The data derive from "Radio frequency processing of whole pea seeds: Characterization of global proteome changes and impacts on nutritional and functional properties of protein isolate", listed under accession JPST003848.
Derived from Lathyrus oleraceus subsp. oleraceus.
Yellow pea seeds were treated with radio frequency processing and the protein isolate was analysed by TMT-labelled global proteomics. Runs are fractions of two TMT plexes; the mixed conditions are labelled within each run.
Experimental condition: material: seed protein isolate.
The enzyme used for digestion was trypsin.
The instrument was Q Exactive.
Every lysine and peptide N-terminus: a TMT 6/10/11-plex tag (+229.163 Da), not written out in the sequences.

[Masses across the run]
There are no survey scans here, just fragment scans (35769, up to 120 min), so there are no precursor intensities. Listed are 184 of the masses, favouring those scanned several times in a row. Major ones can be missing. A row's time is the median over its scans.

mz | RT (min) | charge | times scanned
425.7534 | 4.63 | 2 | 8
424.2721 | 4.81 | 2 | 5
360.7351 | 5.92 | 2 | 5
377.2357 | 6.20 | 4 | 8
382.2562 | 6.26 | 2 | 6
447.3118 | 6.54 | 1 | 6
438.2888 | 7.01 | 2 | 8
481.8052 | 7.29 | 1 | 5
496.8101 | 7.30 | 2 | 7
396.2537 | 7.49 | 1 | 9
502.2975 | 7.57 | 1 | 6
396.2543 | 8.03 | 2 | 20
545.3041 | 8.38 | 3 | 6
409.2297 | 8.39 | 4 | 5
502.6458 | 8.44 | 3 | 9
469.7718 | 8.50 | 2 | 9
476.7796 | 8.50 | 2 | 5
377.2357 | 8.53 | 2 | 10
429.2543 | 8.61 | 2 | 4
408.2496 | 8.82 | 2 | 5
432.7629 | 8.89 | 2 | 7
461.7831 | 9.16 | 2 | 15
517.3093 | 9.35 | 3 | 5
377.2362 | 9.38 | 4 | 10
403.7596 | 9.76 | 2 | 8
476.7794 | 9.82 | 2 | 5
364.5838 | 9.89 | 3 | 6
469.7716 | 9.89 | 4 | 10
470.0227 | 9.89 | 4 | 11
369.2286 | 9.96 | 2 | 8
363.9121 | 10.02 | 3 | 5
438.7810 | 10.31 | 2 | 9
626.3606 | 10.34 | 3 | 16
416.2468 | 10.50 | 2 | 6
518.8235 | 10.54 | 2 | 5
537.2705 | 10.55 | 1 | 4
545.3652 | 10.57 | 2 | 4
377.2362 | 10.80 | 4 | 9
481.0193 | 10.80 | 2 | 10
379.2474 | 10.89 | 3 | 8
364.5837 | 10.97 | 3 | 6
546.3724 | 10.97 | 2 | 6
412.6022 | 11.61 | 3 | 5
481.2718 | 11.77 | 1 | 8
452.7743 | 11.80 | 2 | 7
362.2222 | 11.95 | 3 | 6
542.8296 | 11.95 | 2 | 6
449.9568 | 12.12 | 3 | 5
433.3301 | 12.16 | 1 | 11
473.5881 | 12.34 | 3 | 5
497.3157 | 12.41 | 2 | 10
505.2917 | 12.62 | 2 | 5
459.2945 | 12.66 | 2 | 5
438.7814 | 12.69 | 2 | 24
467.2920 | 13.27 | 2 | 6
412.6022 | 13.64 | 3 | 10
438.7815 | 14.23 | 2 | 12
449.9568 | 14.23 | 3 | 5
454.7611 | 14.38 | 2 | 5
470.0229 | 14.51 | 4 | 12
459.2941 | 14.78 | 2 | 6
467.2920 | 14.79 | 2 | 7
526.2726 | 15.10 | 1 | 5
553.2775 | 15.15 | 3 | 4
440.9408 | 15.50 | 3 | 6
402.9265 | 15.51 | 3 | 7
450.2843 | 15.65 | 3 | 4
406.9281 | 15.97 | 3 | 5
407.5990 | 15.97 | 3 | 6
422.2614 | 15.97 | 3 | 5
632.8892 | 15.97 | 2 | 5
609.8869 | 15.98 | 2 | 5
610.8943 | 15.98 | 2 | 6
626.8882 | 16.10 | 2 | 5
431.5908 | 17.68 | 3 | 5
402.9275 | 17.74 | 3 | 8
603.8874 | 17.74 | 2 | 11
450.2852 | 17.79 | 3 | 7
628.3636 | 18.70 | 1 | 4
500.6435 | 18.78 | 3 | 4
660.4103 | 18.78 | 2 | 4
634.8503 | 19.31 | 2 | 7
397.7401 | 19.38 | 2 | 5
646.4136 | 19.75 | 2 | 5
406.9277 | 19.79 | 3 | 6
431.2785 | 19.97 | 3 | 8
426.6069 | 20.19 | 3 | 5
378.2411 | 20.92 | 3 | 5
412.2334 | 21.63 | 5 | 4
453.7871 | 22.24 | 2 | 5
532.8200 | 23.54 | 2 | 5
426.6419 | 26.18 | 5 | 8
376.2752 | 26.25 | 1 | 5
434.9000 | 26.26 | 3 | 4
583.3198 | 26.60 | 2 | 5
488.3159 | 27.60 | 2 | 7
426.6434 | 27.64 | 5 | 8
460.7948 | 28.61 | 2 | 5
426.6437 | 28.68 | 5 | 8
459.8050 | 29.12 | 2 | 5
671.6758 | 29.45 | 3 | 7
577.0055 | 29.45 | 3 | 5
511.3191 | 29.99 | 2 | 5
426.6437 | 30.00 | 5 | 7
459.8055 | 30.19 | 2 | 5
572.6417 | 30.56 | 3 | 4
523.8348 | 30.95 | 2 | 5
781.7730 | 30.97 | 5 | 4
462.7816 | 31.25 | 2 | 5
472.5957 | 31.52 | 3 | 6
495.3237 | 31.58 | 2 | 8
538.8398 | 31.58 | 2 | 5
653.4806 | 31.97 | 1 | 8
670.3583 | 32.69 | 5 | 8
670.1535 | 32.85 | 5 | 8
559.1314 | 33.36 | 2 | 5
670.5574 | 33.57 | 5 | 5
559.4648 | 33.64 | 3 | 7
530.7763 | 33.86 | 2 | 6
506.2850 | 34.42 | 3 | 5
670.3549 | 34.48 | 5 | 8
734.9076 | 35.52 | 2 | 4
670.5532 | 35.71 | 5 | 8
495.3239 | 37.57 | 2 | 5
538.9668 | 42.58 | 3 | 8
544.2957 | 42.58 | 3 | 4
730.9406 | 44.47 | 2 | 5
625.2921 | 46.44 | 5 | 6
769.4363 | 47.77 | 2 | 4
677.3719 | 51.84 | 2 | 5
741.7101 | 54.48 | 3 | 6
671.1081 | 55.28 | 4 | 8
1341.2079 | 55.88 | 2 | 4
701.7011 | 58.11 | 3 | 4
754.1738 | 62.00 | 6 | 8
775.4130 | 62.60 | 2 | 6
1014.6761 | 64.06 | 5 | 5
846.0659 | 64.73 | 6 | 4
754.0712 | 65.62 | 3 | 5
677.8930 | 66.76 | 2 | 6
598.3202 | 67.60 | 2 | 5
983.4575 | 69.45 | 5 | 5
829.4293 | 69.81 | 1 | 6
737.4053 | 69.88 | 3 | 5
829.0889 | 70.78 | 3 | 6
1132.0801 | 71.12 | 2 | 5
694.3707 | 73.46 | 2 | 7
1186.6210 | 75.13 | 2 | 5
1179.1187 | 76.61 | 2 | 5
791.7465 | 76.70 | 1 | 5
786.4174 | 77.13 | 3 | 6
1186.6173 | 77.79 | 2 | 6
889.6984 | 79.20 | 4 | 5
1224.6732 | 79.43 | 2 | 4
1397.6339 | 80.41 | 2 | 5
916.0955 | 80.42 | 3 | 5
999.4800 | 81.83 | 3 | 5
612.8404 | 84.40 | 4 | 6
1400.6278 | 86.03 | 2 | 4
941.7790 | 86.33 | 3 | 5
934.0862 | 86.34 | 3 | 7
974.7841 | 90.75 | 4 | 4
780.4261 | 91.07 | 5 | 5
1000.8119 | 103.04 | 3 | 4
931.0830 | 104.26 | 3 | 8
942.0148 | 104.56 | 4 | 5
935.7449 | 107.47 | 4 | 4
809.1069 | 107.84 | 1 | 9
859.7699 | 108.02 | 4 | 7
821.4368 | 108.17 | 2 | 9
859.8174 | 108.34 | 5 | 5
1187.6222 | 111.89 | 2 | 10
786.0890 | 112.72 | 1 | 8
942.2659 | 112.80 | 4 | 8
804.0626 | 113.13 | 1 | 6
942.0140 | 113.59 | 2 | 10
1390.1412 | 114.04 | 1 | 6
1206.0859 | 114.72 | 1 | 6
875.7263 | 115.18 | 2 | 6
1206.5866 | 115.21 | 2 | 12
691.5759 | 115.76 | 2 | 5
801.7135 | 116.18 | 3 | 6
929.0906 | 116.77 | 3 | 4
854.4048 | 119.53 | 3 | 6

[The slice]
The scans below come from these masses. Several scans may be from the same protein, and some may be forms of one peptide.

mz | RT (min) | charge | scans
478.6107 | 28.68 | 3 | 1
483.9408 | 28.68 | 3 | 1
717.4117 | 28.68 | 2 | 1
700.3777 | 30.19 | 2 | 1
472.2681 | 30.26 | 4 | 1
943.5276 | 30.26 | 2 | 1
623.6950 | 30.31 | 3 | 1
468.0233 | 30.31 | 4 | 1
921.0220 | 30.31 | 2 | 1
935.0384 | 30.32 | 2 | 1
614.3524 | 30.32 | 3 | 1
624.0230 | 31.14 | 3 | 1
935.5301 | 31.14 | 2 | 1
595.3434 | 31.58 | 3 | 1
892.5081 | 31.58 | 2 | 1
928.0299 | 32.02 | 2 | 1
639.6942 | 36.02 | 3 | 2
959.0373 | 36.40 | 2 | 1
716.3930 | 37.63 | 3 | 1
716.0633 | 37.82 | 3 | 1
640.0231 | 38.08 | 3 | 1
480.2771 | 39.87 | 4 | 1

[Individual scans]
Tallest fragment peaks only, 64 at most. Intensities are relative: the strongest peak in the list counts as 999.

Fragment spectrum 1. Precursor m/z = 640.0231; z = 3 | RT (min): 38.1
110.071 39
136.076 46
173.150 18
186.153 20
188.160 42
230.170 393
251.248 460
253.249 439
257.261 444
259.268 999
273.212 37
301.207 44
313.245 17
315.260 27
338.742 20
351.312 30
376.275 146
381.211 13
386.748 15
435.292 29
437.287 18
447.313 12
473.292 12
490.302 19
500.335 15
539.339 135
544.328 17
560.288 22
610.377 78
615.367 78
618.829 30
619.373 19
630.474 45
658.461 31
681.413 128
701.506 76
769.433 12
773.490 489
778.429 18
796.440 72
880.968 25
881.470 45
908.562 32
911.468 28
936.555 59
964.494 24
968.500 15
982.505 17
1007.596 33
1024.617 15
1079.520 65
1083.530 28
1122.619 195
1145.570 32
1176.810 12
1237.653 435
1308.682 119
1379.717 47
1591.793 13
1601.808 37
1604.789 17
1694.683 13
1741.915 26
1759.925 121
ID: AKDYAN[+0.9840]DAAYK
How sure: 0.99
Competing matches: -
From: Uncharacterized protein (KIW84_040763, A0A9D5AKI1)
Marked peaks:
136.08,imm(Y)
230.17,intact tag
273.21,a1
301.21,b1
376.28,y1
539.34,y2
610.38,y3
630.47,a2
658.46,b2
681.41,y4
773.49,b3
778.43,y5-H2O
796.44,y5
908.56,a4
911.47,y6
936.56,b4
964.49,y7-H2O
982.51,y7
1007.60,b5
1122.62,b6
1145.57,y8
1237.65,b7
1308.68,b8
1379.72,b9

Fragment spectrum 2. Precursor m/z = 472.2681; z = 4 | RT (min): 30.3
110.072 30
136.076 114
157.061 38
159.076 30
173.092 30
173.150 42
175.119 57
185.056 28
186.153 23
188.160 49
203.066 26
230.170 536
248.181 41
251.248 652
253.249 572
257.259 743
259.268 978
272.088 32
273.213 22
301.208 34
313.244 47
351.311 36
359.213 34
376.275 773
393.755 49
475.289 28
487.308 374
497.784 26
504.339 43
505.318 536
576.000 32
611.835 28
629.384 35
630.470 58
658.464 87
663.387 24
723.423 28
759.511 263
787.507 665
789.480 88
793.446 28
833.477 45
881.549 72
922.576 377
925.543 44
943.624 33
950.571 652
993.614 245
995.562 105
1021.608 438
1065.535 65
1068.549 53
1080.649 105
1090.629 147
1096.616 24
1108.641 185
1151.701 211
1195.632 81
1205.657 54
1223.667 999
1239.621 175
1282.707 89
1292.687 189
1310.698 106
ID: AKEYASDSAEK
How sure: 0.99
Competing matches: -
From: Uncharacterized protein (KIW84_040763, A0A9D5AKI1)
Marked peaks:
136.08,imm(Y)
159.08,internal-AS
185.06,internal-SD-H2O
203.07,internal-SD
230.17,intact tag
273.21,a1
301.21,b1
376.28,y1
487.31,y2-H2O
505.32,y2
630.47,a2
658.46,b2
663.39,y4
759.51,a3
787.51,b3
922.58,a4
950.57,b4
993.61,a5
1021.61,b5
1080.65,a6
1090.63,b6-H2O
1108.64,b6
1205.66,b7-H2O
1223.67,b7
1282.71,a8
1292.69,b8-H2O
1310.70,b8

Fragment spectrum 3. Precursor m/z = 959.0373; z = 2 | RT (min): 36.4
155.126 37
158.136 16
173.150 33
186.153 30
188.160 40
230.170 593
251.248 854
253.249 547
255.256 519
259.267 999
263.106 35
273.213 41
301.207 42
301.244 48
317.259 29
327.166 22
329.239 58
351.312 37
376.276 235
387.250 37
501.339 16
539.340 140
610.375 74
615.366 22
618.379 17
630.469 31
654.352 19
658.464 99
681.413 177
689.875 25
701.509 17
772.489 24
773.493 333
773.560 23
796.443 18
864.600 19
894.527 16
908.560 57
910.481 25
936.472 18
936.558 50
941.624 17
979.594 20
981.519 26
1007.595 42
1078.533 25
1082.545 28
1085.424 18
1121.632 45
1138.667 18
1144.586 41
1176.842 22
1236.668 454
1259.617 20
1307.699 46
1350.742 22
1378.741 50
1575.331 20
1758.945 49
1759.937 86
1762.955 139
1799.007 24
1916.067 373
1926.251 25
Compared with scan 1, the neutral mass is about 0.99 Da lighter. Recurring here: scan 1's b3, b4, b5, y1, y2, y3, y4 and y5. Moved by the same mass: scan 1's b6 to 1121.63, b7 to 1236.67, b8 to 1307.70, b9 to 1378.74, y6 to 910.48.
ID: AKDYANDAAYK
How sure: 0.99
Competing matches: -
From: Uncharacterized protein (KIW84_040763, A0A9D5AKI1)
Marked peaks:
230.17,intact tag
273.21,a1
301.21,b1
376.28,y1
539.34,y2
610.38,y3
630.47,a2
654.35,b8(2+)
658.46,b2
681.41,y4
689.88,b9(2+)
773.49,b3
796.44,y5
908.56,a4
910.48,y6
936.56,b4
979.59,a5
981.52,y7
1007.60,b5
1121.63,b6
1144.59,y8
1236.67,b7
1259.62,y9
1307.70,b8
1350.74,a9
1378.74,b9

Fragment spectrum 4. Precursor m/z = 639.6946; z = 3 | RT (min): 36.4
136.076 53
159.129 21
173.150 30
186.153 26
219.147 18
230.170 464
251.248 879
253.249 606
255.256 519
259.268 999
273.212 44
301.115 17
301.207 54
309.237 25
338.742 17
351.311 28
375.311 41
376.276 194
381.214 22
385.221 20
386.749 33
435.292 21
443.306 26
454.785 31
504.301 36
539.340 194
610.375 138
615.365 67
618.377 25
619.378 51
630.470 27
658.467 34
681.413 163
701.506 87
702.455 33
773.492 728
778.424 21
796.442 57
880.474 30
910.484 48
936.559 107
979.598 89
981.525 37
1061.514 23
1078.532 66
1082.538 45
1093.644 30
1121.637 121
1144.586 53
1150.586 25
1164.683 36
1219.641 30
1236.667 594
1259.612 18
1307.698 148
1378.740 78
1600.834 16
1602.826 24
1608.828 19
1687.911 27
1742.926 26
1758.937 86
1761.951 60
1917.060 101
The same neutral mass as scan 3, in a different charge state and at about the same time. The peaks in common include scan 3's y2, y3, y4, y5, y6, y7, y8 and y9.
ID: AKDYANDAAYK
How sure: 0.99
Competing matches: -
From: Uncharacterized protein (KIW84_040763, A0A9D5AKI1)
Marked peaks:
136.08,imm(Y)
230.17,intact tag
273.21,a1
301.12,internal-AND
301.21,b1
376.28,y1
504.30,b5(2+)
539.34,y2
610.38,y3
630.47,a2
658.47,b2
681.41,y4
773.49,b3
778.42,y5-H2O
796.44,y5
910.48,y6
936.56,b4
981.53,y7
1093.64,a6
1121.64,b6
1144.59,y8
1219.64,b7-NH3
1236.67,b7
1259.61,y9
1307.70,b8
1378.74,b9
1917.06,parent

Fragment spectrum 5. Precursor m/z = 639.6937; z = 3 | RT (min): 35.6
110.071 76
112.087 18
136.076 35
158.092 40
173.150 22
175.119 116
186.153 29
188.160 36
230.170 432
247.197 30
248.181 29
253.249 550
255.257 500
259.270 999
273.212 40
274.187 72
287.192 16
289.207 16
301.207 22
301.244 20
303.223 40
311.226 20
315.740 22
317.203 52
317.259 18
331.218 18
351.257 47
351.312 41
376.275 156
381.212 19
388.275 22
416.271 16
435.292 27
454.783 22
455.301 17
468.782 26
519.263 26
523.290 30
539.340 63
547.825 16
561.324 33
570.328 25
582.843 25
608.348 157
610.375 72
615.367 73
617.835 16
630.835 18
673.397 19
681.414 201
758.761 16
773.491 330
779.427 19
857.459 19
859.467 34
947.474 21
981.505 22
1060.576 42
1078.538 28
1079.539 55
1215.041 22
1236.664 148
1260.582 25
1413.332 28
Same neutral mass as scan 3, at another charge. The peaks in common include scan 3's b1, b3, b7, y1, y2, y3 and y4.
ID: AKDYANDAAYK
How sure: 0.99
Competing matches: -
From: Uncharacterized protein (KIW84_040763, A0A9D5AKI1)
Marked peaks:
136.08,imm(Y)
230.17,intact tag
273.21,a1
301.21,b1
376.28,y1
468.78,b4(2+)
539.34,y2
561.32,b6(2+)
610.38,y3
681.41,y4
773.49,b3
1236.66,b7

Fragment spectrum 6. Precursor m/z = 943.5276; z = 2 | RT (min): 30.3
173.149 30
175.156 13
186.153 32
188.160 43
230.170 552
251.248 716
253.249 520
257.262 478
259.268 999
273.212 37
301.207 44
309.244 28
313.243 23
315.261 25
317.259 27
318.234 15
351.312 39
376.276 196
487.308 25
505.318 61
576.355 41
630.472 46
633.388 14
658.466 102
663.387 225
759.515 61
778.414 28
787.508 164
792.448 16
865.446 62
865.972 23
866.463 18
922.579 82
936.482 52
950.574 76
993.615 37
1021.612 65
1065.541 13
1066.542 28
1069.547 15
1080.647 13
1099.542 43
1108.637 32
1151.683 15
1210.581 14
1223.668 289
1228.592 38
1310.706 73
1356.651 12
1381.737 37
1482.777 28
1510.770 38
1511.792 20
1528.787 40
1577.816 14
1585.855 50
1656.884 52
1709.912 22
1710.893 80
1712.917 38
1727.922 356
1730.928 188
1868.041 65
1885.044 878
The same neutral mass as scan 2, in a different charge state and at about the same time. Shared peaks include that scan's b4, b5, b6, b7, b8, y1, y2 and y4.
ID: AKEYASDSAEK
How sure: 0.99
Competing matches: -
From: Uncharacterized protein (KIW84_040763, A0A9D5AKI1)
Marked peaks:
230.17,intact tag
273.21,a1
301.21,b1
376.28,y1
487.31,y2-H2O
505.32,y2
576.36,y3
630.47,a2
658.47,b2
663.39,y4
759.52,a3
778.41,y5
787.51,b3
865.45,y6
922.58,a4
936.48,y7
950.57,b4
993.62,a5
1021.61,b5
1080.65,a6
1099.54,y8
1108.64,b6
1210.58,y9-H2O
1223.67,b7
1228.59,y9
1310.71,b8
1381.74,b9
1482.78,a10
1510.77,b10
1585.86,y10

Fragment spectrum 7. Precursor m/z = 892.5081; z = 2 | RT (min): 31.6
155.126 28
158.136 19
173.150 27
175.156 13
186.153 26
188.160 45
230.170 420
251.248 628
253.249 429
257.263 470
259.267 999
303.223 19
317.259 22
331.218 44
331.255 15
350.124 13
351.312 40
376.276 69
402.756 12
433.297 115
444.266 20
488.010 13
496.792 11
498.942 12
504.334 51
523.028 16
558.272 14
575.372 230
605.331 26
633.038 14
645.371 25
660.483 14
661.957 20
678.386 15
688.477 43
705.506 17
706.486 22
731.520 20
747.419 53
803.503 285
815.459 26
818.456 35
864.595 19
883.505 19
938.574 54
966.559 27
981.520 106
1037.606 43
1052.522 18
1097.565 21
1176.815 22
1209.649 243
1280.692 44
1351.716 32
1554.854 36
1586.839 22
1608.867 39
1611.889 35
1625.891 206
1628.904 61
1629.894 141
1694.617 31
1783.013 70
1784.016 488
ID: TKDYAGDAAGK
How sure: 0.90
Competing matches: -
From: Uncharacterized protein (KIW84_040763, A0A9D5AKI1)
Marked peaks:
230.17,intact tag
303.22,a1
331.22,b1
376.28,y1
433.30,y2
504.33,y3
575.37,y4
605.33,b7(2+)
660.48,a2
688.48,b2
747.42,y6
803.50,b3
818.46,y7
883.51,parent-H2O(2+)
938.57,a4
966.56,b4
981.52,y8
1037.61,b5
1209.65,b7
1280.69,b8
1351.72,b9
1784.02,parent

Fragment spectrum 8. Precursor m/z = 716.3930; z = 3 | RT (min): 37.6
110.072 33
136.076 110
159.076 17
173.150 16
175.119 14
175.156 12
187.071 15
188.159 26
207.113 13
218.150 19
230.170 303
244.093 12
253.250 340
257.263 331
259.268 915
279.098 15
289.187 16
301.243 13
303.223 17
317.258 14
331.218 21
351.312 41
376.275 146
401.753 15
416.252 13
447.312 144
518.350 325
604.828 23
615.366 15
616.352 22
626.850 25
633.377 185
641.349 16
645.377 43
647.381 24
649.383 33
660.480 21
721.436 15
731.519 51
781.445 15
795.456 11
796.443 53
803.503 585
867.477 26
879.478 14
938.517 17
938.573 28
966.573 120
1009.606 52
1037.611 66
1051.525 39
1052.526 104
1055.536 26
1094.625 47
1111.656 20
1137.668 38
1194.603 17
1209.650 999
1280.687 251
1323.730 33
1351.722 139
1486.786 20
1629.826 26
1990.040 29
ID: TKDYAGDAAYN[+0.9840]AAK
How sure: 0.99
Competing matches: -
From: Uncharacterized protein (KIW84_040763, A0A9D5AKI1)
Marked peaks:
136.08,imm(Y)
159.08,internal-DA-CO
187.07,internal-DA
230.17,intact tag
244.09,internal-AGD
279.10,internal-DY
303.22,a1
331.22,b1
376.28,y1
447.31,y2
518.35,y3
615.37,y4-H2O
616.35,y4-NH3
633.38,y4
660.48,a2
796.44,y5
803.50,b3
867.48,y6
938.52,y7
938.57,a4
966.57,b4
1009.61,a5
1037.61,b5
1094.63,b6
1209.65,b7
1280.69,b8
1323.73,a9
1351.72,b9
1629.83,b11

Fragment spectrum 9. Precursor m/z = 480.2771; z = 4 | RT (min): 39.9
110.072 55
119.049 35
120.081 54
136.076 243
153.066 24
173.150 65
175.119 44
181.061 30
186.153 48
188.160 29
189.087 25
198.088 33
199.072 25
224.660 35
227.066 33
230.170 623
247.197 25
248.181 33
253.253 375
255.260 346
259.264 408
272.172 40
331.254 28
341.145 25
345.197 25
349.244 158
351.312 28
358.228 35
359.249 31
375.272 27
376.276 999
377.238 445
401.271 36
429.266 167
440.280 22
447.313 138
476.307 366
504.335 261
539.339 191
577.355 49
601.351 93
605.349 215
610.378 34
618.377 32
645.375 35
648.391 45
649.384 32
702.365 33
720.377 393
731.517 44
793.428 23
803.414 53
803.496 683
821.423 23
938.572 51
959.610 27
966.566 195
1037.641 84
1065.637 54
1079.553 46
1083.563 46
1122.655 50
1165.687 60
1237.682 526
ID: TKDYVGDAAYK
How sure: 0.99
Competing matches: -
From: Uncharacterized protein (KIW84_040763, A0A9D5AKI1)
Marked peaks:
136.08,imm(Y)
230.17,intact tag
359.25,y1-NH3
376.28,y1
539.34,y2
610.38,y3
803.50,b3
938.57,a4
966.57,b4
1037.64,a5
1065.64,b5
1122.66,b6
1237.68,b7

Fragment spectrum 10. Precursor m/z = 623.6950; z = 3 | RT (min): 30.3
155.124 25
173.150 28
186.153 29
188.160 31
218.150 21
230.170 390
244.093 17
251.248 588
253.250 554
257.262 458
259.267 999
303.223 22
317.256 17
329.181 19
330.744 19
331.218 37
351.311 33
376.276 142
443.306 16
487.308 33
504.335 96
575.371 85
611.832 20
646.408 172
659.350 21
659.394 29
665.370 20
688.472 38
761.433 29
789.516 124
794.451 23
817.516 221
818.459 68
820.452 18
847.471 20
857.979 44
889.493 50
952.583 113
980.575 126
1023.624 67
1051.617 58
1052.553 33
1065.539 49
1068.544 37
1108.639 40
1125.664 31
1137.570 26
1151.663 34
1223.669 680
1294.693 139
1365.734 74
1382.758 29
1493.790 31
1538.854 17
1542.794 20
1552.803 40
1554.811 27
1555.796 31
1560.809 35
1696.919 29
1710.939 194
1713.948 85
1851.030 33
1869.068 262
ID: TKEYAGDAAQK
How sure: 0.99
Competing matches: -
From: Uncharacterized protein (KIW84_040763, A0A9D5AKI1)
Marked peaks:
230.17,intact tag
244.09,internal-AGD
303.22,a1
331.22,b1
376.28,y1
487.31,y2-NH3
504.34,y2
575.37,y3
646.41,y4
688.47,b2
761.43,y5
789.52,a3
817.52,b3
818.46,y6
889.49,y7
952.58,a4
980.58,b4
1023.62,a5
1051.62,b5
1052.55,y8
1108.64,b6
1223.67,b7
1294.69,b8
1365.73,b9
1493.79,b10
1538.85,y10
1869.07,parent

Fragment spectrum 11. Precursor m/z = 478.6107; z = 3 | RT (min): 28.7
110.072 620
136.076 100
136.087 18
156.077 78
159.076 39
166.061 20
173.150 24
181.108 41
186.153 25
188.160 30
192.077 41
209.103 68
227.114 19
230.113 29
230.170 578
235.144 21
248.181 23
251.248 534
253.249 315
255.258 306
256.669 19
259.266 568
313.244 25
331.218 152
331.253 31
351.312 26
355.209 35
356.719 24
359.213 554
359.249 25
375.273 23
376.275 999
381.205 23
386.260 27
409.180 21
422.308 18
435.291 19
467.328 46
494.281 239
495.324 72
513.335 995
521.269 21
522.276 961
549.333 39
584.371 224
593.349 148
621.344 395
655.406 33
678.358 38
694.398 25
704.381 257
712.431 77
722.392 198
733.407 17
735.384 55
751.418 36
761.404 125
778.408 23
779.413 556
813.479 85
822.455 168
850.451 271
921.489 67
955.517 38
ID: EYVTGAAHK
How sure: 0.99
Competing matches: -
From: Uncharacterized protein (KIW84_040763, A0A9D5AKI1)
Marked peaks:
110.07,imm(H)
136.08,imm(Y)
159.08,internal-TG
181.11,internal-AH-CO
209.10,internal-AH
230.11,internal-TGA
230.17,intact tag
331.22,a1
356.72,y5(2+)
359.21,b1
359.25,y1-NH3
376.28,y1
494.28,a2
495.32,y2-H2O
513.34,y2
522.28,b2
584.37,y3
593.35,a3
621.34,b3
655.41,y4
694.40,a4
704.38,b4-H2O
712.43,y5
722.39,b4
751.42,a5
761.40,b5-H2O
779.41,b5
813.48,y6
822.46,a6
850.45,b6
921.49,b7

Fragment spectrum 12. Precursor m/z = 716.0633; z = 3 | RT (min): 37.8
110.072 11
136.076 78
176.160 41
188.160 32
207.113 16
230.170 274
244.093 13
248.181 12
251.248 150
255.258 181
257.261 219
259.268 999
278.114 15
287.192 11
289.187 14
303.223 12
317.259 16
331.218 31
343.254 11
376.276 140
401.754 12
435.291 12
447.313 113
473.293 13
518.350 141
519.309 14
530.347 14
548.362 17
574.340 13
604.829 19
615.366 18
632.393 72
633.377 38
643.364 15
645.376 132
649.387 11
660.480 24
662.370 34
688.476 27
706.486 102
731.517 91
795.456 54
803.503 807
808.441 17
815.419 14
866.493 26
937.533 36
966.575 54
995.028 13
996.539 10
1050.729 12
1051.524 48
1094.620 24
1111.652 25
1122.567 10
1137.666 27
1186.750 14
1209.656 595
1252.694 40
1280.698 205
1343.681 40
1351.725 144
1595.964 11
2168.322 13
Against scan 8, the neutral mass is about 0.99 Da lighter. The peaks in common include scan 8's b4, b6, b7, b8, b9, y1, y2 and y3. Moved by the same mass: scan 8's y4 to 632.39, y5 to 795.46, y6 to 866.49, y7 to 937.53.
ID: TKDYAGDAAYNAAK
How sure: 0.99
Competing matches: -
From: Uncharacterized protein (KIW84_040763, A0A9D5AKI1)
Marked peaks:
136.08,imm(Y)
230.17,intact tag
244.09,internal-AGD
278.11,internal-YN
303.22,a1
331.22,b1
376.28,y1
447.31,y2
473.29,internal-KD
518.35,y3
519.31,b5(2+)
615.37,y4-NH3
632.39,y4
660.48,a2
688.48,b2
795.46,y5
803.50,b3
866.49,y6
937.53,y7
966.58,b4
1094.62,b6
1209.66,b7
1252.69,a8
1280.70,b8
1343.68,y11
1351.73,b9

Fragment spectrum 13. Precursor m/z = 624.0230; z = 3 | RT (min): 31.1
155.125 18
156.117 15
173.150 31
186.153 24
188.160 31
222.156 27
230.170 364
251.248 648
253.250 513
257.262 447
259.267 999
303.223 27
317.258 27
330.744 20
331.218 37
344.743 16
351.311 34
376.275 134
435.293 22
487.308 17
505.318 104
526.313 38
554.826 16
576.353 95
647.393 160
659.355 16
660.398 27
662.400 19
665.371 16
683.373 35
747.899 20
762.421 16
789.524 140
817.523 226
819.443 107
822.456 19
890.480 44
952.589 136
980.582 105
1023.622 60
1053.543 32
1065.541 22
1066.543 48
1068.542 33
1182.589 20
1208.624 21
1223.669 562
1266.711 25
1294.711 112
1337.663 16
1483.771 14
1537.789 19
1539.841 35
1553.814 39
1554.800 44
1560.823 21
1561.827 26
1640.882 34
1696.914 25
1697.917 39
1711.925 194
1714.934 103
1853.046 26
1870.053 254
ID: TKEYAGDAAEK
How sure: 0.99
Competing matches: -
From: Uncharacterized protein (KIW84_040763, A0A9D5AKI1)
Marked peaks:
230.17,intact tag
303.22,a1
331.22,b1
344.74,b2(2+)
376.28,y1
487.31,y2-H2O
505.32,y2
526.31,b5(2+)
554.83,b6(2+)
576.35,y3
647.39,y4
683.37,b9(2+)
747.90,b10(2+)
762.42,y5
789.52,a3
817.52,b3
819.44,y6
890.48,y7
952.59,a4
980.58,b4
1053.54,y8
1182.59,y9
1223.67,b7
1266.71,a8
1294.71,b8
1539.84,y10
1870.05,parent

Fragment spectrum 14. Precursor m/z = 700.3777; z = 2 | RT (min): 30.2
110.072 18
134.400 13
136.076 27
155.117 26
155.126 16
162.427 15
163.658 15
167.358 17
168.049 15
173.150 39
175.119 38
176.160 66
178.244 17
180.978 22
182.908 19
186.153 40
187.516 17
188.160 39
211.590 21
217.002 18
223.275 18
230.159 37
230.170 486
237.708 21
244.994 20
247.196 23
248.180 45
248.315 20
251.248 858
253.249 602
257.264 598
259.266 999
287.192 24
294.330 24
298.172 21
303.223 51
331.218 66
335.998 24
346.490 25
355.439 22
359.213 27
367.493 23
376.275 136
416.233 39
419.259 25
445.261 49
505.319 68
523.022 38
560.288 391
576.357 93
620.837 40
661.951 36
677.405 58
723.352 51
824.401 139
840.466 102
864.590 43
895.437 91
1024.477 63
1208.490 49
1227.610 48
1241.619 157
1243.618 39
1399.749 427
ID: TNDYTAEK
How sure: 0.99
Competing matches: -
From: Uncharacterized protein (KIW84_040763, A0A9D5AKI1)
Marked peaks:
136.08,imm(Y)
230.17,intact tag
303.22,a1
331.22,b1
376.28,y1
445.26,b2
505.32,y2
560.29,b3
576.36,y3
677.41,y4
723.35,b4
824.40,b5
840.47,y5
895.44,b6
1024.48,b7
1399.75,parent

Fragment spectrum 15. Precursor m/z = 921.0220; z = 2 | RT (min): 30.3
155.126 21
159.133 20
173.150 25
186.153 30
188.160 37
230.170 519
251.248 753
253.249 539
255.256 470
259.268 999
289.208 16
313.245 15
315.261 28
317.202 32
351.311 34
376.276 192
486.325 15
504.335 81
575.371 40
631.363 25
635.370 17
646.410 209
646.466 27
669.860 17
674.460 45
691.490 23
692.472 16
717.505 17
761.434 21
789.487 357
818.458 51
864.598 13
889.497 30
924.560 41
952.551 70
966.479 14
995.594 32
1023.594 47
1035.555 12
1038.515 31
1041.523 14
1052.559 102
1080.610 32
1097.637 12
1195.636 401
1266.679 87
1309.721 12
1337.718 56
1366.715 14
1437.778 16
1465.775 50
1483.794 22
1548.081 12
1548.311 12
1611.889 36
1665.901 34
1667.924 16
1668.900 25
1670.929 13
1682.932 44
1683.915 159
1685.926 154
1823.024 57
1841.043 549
ID: SKDYAGDAAQK
How sure: 0.99
Competing matches: -
From: Uncharacterized protein (KIW84_040763, A0A9D5AKI1)
Marked peaks:
230.17,intact tag
289.21,a1
317.20,b1
376.28,y1
486.33,y2-H2O
504.34,y2
575.37,y3
646.41,y4
646.47,a2
674.46,b2
761.43,y5
789.49,b3
818.46,y6
889.50,y7
924.56,a4
952.55,b4
995.59,a5
1023.59,b5
1052.56,y8
1080.61,b6
1195.64,b7
1266.68,b8
1309.72,a9
1337.72,b9
1437.78,a10
1465.78,b10
1841.04,parent

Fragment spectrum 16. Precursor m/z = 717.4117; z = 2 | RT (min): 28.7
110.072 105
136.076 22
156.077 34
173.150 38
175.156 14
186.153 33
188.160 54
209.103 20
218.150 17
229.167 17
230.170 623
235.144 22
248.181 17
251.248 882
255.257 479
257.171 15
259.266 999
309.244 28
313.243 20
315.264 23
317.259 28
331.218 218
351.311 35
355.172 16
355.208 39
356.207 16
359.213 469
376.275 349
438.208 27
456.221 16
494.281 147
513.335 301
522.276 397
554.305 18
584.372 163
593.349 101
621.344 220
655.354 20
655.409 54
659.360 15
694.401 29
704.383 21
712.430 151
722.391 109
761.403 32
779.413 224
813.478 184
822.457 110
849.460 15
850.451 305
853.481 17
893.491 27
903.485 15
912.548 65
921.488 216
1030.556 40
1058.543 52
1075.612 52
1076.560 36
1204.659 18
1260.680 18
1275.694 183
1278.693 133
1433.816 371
Same neutral mass as scan 11, at another charge and at about the same time. Shared peaks include scan 11's b6, b7, y1, y2, y3, y4, y5 and y6.
ID: EYVTGAAHK
How sure: 0.99
Competing matches: -
From: Uncharacterized protein (KIW84_040763, A0A9D5AKI1)
Marked peaks:
110.07,imm(H)
136.08,imm(Y)
209.10,internal-AH
230.17,intact tag
331.22,a1
359.21,b1
376.28,y1
494.28,a2
513.34,y2
522.28,b2
584.37,y3
593.35,a3
621.34,b3
655.41,y4
694.40,a4
704.38,b4-H2O
712.43,y5
722.39,b4
761.40,b5-H2O
779.41,b5
813.48,y6
822.46,a6
850.45,b6
893.49,a7
903.49,b7-H2O
912.55,y7
921.49,b7
1030.56,a8
1058.54,b8
1075.61,y8
1433.82,parent

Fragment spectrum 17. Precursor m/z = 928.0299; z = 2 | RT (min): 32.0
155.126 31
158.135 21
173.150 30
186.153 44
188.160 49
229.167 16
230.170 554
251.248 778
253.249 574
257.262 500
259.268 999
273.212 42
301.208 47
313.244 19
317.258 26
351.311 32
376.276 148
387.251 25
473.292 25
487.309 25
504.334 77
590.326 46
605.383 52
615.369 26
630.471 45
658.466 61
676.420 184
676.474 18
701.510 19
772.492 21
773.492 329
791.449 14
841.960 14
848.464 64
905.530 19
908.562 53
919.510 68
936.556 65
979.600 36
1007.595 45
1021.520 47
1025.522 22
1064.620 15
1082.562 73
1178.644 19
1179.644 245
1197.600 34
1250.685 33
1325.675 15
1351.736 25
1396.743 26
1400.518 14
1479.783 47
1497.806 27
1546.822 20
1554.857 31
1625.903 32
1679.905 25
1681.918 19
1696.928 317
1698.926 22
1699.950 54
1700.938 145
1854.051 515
ID: AKDYAGDATQK
How sure: 0.99
Competing matches: -
From: Uncharacterized protein (KIW84_040763, A0A9D5AKI1)
Marked peaks:
230.17,intact tag
273.21,a1
301.21,b1
376.28,y1
487.31,y2-NH3
504.33,y2
590.33,b7(2+)
605.38,y3
630.47,a2
658.47,b2
676.42,y4
773.49,b3
791.45,y5
848.46,y6
908.56,a4
919.51,y7
936.56,b4
979.60,a5
1007.60,b5
1064.62,b6
1082.56,y8
1179.64,b7
1197.60,y9
1250.69,b8
1351.74,b9
1479.78,b10
1554.86,y10

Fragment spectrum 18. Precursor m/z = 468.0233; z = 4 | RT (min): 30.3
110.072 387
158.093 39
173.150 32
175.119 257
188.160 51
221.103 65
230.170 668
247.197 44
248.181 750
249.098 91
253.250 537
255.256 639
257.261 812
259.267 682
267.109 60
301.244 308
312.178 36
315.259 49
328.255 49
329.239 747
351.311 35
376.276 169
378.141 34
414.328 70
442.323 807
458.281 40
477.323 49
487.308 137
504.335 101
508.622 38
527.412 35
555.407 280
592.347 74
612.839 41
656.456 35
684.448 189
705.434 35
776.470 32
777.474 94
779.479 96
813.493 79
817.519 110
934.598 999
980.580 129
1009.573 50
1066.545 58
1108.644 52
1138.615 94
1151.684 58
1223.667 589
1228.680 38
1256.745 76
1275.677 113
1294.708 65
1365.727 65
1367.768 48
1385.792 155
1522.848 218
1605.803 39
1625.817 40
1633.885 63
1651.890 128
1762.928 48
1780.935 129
Same neutral mass as scan 10, at another charge and at about the same time. Recurring here: scan 10's b3, b4, b6, b7, b8, y1 and y2.
ID: TKEYAGDAAQK
How sure: 0.90
Competing matches: -
From: Uncharacterized protein (KIW84_040763, A0A9D5AKI1)
Marked peaks:
230.17,intact tag
376.28,y1
487.31,y2-NH3
504.34,y2
817.52,b3
980.58,b4
1108.64,b6
1223.67,b7
1294.71,b8

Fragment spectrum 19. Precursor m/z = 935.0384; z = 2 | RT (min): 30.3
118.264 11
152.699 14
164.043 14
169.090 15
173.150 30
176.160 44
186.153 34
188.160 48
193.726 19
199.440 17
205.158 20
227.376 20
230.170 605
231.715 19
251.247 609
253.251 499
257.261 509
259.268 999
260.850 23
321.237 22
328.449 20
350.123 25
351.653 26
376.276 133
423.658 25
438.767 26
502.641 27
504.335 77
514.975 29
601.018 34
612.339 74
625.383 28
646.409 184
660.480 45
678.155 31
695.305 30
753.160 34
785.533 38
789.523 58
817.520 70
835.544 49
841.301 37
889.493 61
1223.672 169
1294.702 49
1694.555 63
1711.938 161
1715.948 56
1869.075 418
Same neutral mass as scan 10, at another charge and at about the same time. The peaks in common include that scan's b3, b7, b8, y1, y2, y4 and y7.
ID: TKEYAGDAAQK
How sure: 0.99
Competing matches: -
From: Uncharacterized protein (KIW84_040763, A0A9D5AKI1)
Marked peaks:
230.17,intact tag
376.28,y1
504.34,y2
612.34,b7(2+)
646.41,y4
660.48,a2
789.52,a3
817.52,b3
889.49,y7
1223.67,b7
1294.70,b8
1869.08,parent

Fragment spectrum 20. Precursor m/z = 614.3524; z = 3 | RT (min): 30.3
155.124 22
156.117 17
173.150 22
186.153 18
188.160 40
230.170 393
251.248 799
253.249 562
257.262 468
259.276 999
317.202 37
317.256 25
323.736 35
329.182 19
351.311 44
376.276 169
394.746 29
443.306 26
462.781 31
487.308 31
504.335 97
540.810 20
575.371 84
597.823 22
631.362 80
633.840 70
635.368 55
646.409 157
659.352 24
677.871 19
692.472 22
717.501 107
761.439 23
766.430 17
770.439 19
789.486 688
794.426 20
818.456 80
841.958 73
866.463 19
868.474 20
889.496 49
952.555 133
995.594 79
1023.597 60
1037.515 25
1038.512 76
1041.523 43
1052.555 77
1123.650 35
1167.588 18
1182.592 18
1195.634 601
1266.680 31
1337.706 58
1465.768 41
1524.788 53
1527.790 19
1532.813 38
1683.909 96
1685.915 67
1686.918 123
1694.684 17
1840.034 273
Same neutral mass as scan 15, at another charge and at about the same time. Recurring here: that scan's y1, y2, y3, y4, y5, y6, y7 and y8.
ID: SKDYAGDAAQK
How sure: 0.99
Competing matches: -
From: Uncharacterized protein (KIW84_040763, A0A9D5AKI1)
Marked peaks:
230.17,intact tag
317.20,b1
376.28,y1
487.31,y2-NH3
504.34,y2
540.81,b6(2+)
575.37,y3
633.84,b8(2+)
646.41,y4
761.44,y5
789.49,b3
818.46,y6
889.50,y7
952.56,b4
995.59,a5
1023.60,b5
1052.56,y8
1167.59,y9
1195.63,b7
1266.68,b8
1337.71,b9
1465.77,b10

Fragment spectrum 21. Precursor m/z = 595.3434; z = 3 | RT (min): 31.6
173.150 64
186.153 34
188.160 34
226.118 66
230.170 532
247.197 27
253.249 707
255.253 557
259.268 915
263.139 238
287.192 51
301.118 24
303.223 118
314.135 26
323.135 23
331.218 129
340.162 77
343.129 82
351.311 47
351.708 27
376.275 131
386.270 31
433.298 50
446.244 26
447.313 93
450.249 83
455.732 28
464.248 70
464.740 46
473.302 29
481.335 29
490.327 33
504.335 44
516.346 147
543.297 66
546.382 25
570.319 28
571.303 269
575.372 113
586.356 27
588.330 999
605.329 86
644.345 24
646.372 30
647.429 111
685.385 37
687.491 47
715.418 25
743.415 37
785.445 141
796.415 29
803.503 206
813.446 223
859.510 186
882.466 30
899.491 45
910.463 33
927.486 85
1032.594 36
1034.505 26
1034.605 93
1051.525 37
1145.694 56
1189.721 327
The same neutral mass as scan 7, in a different charge state and at about the same time. Shared peaks include that scan's b1, b3, b7(2+), y1, y2, y3 and y4.
ID: TKDYAGDAAGK
How sure: 0.90
Competing matches: -
From: Uncharacterized protein (KIW84_040763, A0A9D5AKI1)
Marked peaks:
230.17,intact tag
303.22,a1
331.22,b1
376.28,y1
433.30,y2
504.34,y3
575.37,y4
605.33,b7(2+)
803.50,b3

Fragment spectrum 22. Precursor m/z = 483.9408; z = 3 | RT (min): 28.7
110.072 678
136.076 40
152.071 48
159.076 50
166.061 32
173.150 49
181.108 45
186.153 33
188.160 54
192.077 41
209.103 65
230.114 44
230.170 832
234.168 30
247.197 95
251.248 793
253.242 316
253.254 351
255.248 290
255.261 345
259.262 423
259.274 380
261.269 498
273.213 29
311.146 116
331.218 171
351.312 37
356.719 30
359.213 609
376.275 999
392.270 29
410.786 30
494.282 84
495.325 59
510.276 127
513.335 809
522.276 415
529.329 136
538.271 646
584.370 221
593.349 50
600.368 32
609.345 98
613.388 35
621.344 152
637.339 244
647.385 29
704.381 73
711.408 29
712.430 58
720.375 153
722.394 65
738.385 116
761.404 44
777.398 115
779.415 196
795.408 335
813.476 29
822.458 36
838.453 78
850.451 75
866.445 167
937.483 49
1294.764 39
ID: unidentified

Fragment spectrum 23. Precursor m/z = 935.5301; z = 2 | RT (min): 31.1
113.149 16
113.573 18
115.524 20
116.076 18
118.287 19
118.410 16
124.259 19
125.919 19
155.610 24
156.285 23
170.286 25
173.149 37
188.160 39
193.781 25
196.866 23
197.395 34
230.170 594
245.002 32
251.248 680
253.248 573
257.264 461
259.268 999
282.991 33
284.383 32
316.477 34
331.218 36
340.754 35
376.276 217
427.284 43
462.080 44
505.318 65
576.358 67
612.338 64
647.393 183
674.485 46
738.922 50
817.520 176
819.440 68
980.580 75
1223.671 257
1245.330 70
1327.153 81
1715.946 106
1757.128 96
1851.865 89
The same neutral mass as scan 13, in a different charge state and at about the same time. Recurring here: that scan's b3, b4, b7, y1, y2, y3, y4 and y6.
ID: TKEYAGDAAEK
How sure: 0.99
Competing matches: -
From: Uncharacterized protein (KIW84_040763, A0A9D5AKI1)
Marked peaks:
230.17,intact tag
331.22,b1
376.28,y1
505.32,y2
576.36,y3
612.34,b7(2+)
647.39,y4
817.52,b3
819.44,y6
980.58,b4
1223.67,b7

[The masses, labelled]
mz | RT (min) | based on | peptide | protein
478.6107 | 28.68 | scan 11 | EYVTGAAHK | Uncharacterized protein (A0A9D5AKI1)
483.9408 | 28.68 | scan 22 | not assigned | -
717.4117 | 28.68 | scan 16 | EYVTGAAHK | Uncharacterized protein (A0A9D5AKI1)
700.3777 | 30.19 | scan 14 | TNDYTAEK | Uncharacterized protein (A0A9D5AKI1)
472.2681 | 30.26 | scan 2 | AKEYASDSAEK | Uncharacterized protein (A0A9D5AKI1)
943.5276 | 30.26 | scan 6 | AKEYASDSAEK | Uncharacterized protein (A0A9D5AKI1)
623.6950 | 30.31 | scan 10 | TKEYAGDAAQK | Uncharacterized protein (A0A9D5AKI1)
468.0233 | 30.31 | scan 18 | TKEYAGDAAQK | Uncharacterized protein (A0A9D5AKI1)
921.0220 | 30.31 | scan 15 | SKDYAGDAAQK | Uncharacterized protein (A0A9D5AKI1)
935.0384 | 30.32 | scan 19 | TKEYAGDAAQK | Uncharacterized protein (A0A9D5AKI1)
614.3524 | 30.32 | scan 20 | SKDYAGDAAQK | Uncharacterized protein (A0A9D5AKI1)
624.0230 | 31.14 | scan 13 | TKEYAGDAAEK | Uncharacterized protein (A0A9D5AKI1)
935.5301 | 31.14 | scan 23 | TKEYAGDAAEK | Uncharacterized protein (A0A9D5AKI1)
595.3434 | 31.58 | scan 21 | TKDYAGDAAGK | Uncharacterized protein (A0A9D5AKI1)
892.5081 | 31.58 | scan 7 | TKDYAGDAAGK | Uncharacterized protein (A0A9D5AKI1)
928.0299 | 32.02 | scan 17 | AKDYAGDATQK | Uncharacterized protein (A0A9D5AKI1)
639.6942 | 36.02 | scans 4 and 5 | AKDYANDAAYK | Uncharacterized protein (A0A9D5AKI1)
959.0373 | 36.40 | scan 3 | AKDYANDAAYK | Uncharacterized protein (A0A9D5AKI1)
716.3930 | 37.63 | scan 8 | TKDYAGDAAYN[+0.9840]AAK | Uncharacterized protein (A0A9D5AKI1)
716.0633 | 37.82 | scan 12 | TKDYAGDAAYNAAK | Uncharacterized protein (A0A9D5AKI1)
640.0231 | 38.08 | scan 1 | AKDYAN[+0.9840]DAAYK | Uncharacterized protein (A0A9D5AKI1)
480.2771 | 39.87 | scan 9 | TKDYVGDAAYK | Uncharacterized protein (A0A9D5AKI1)

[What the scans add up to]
- Scans 1, 2, 3, 4, 5, 6, 7, 8, 9, 10, 11, 12, 13, 14, 15, 16, 17, 18, 19, 20, 21 and 23: 11 peptides of Uncharacterized protein (KIW84_040763, A0A9D5AKI1). These scans cover residues 204-212, 231-241, 260-273, 275-285, 293-311, 319-340 and 348-380 of its 460 residues.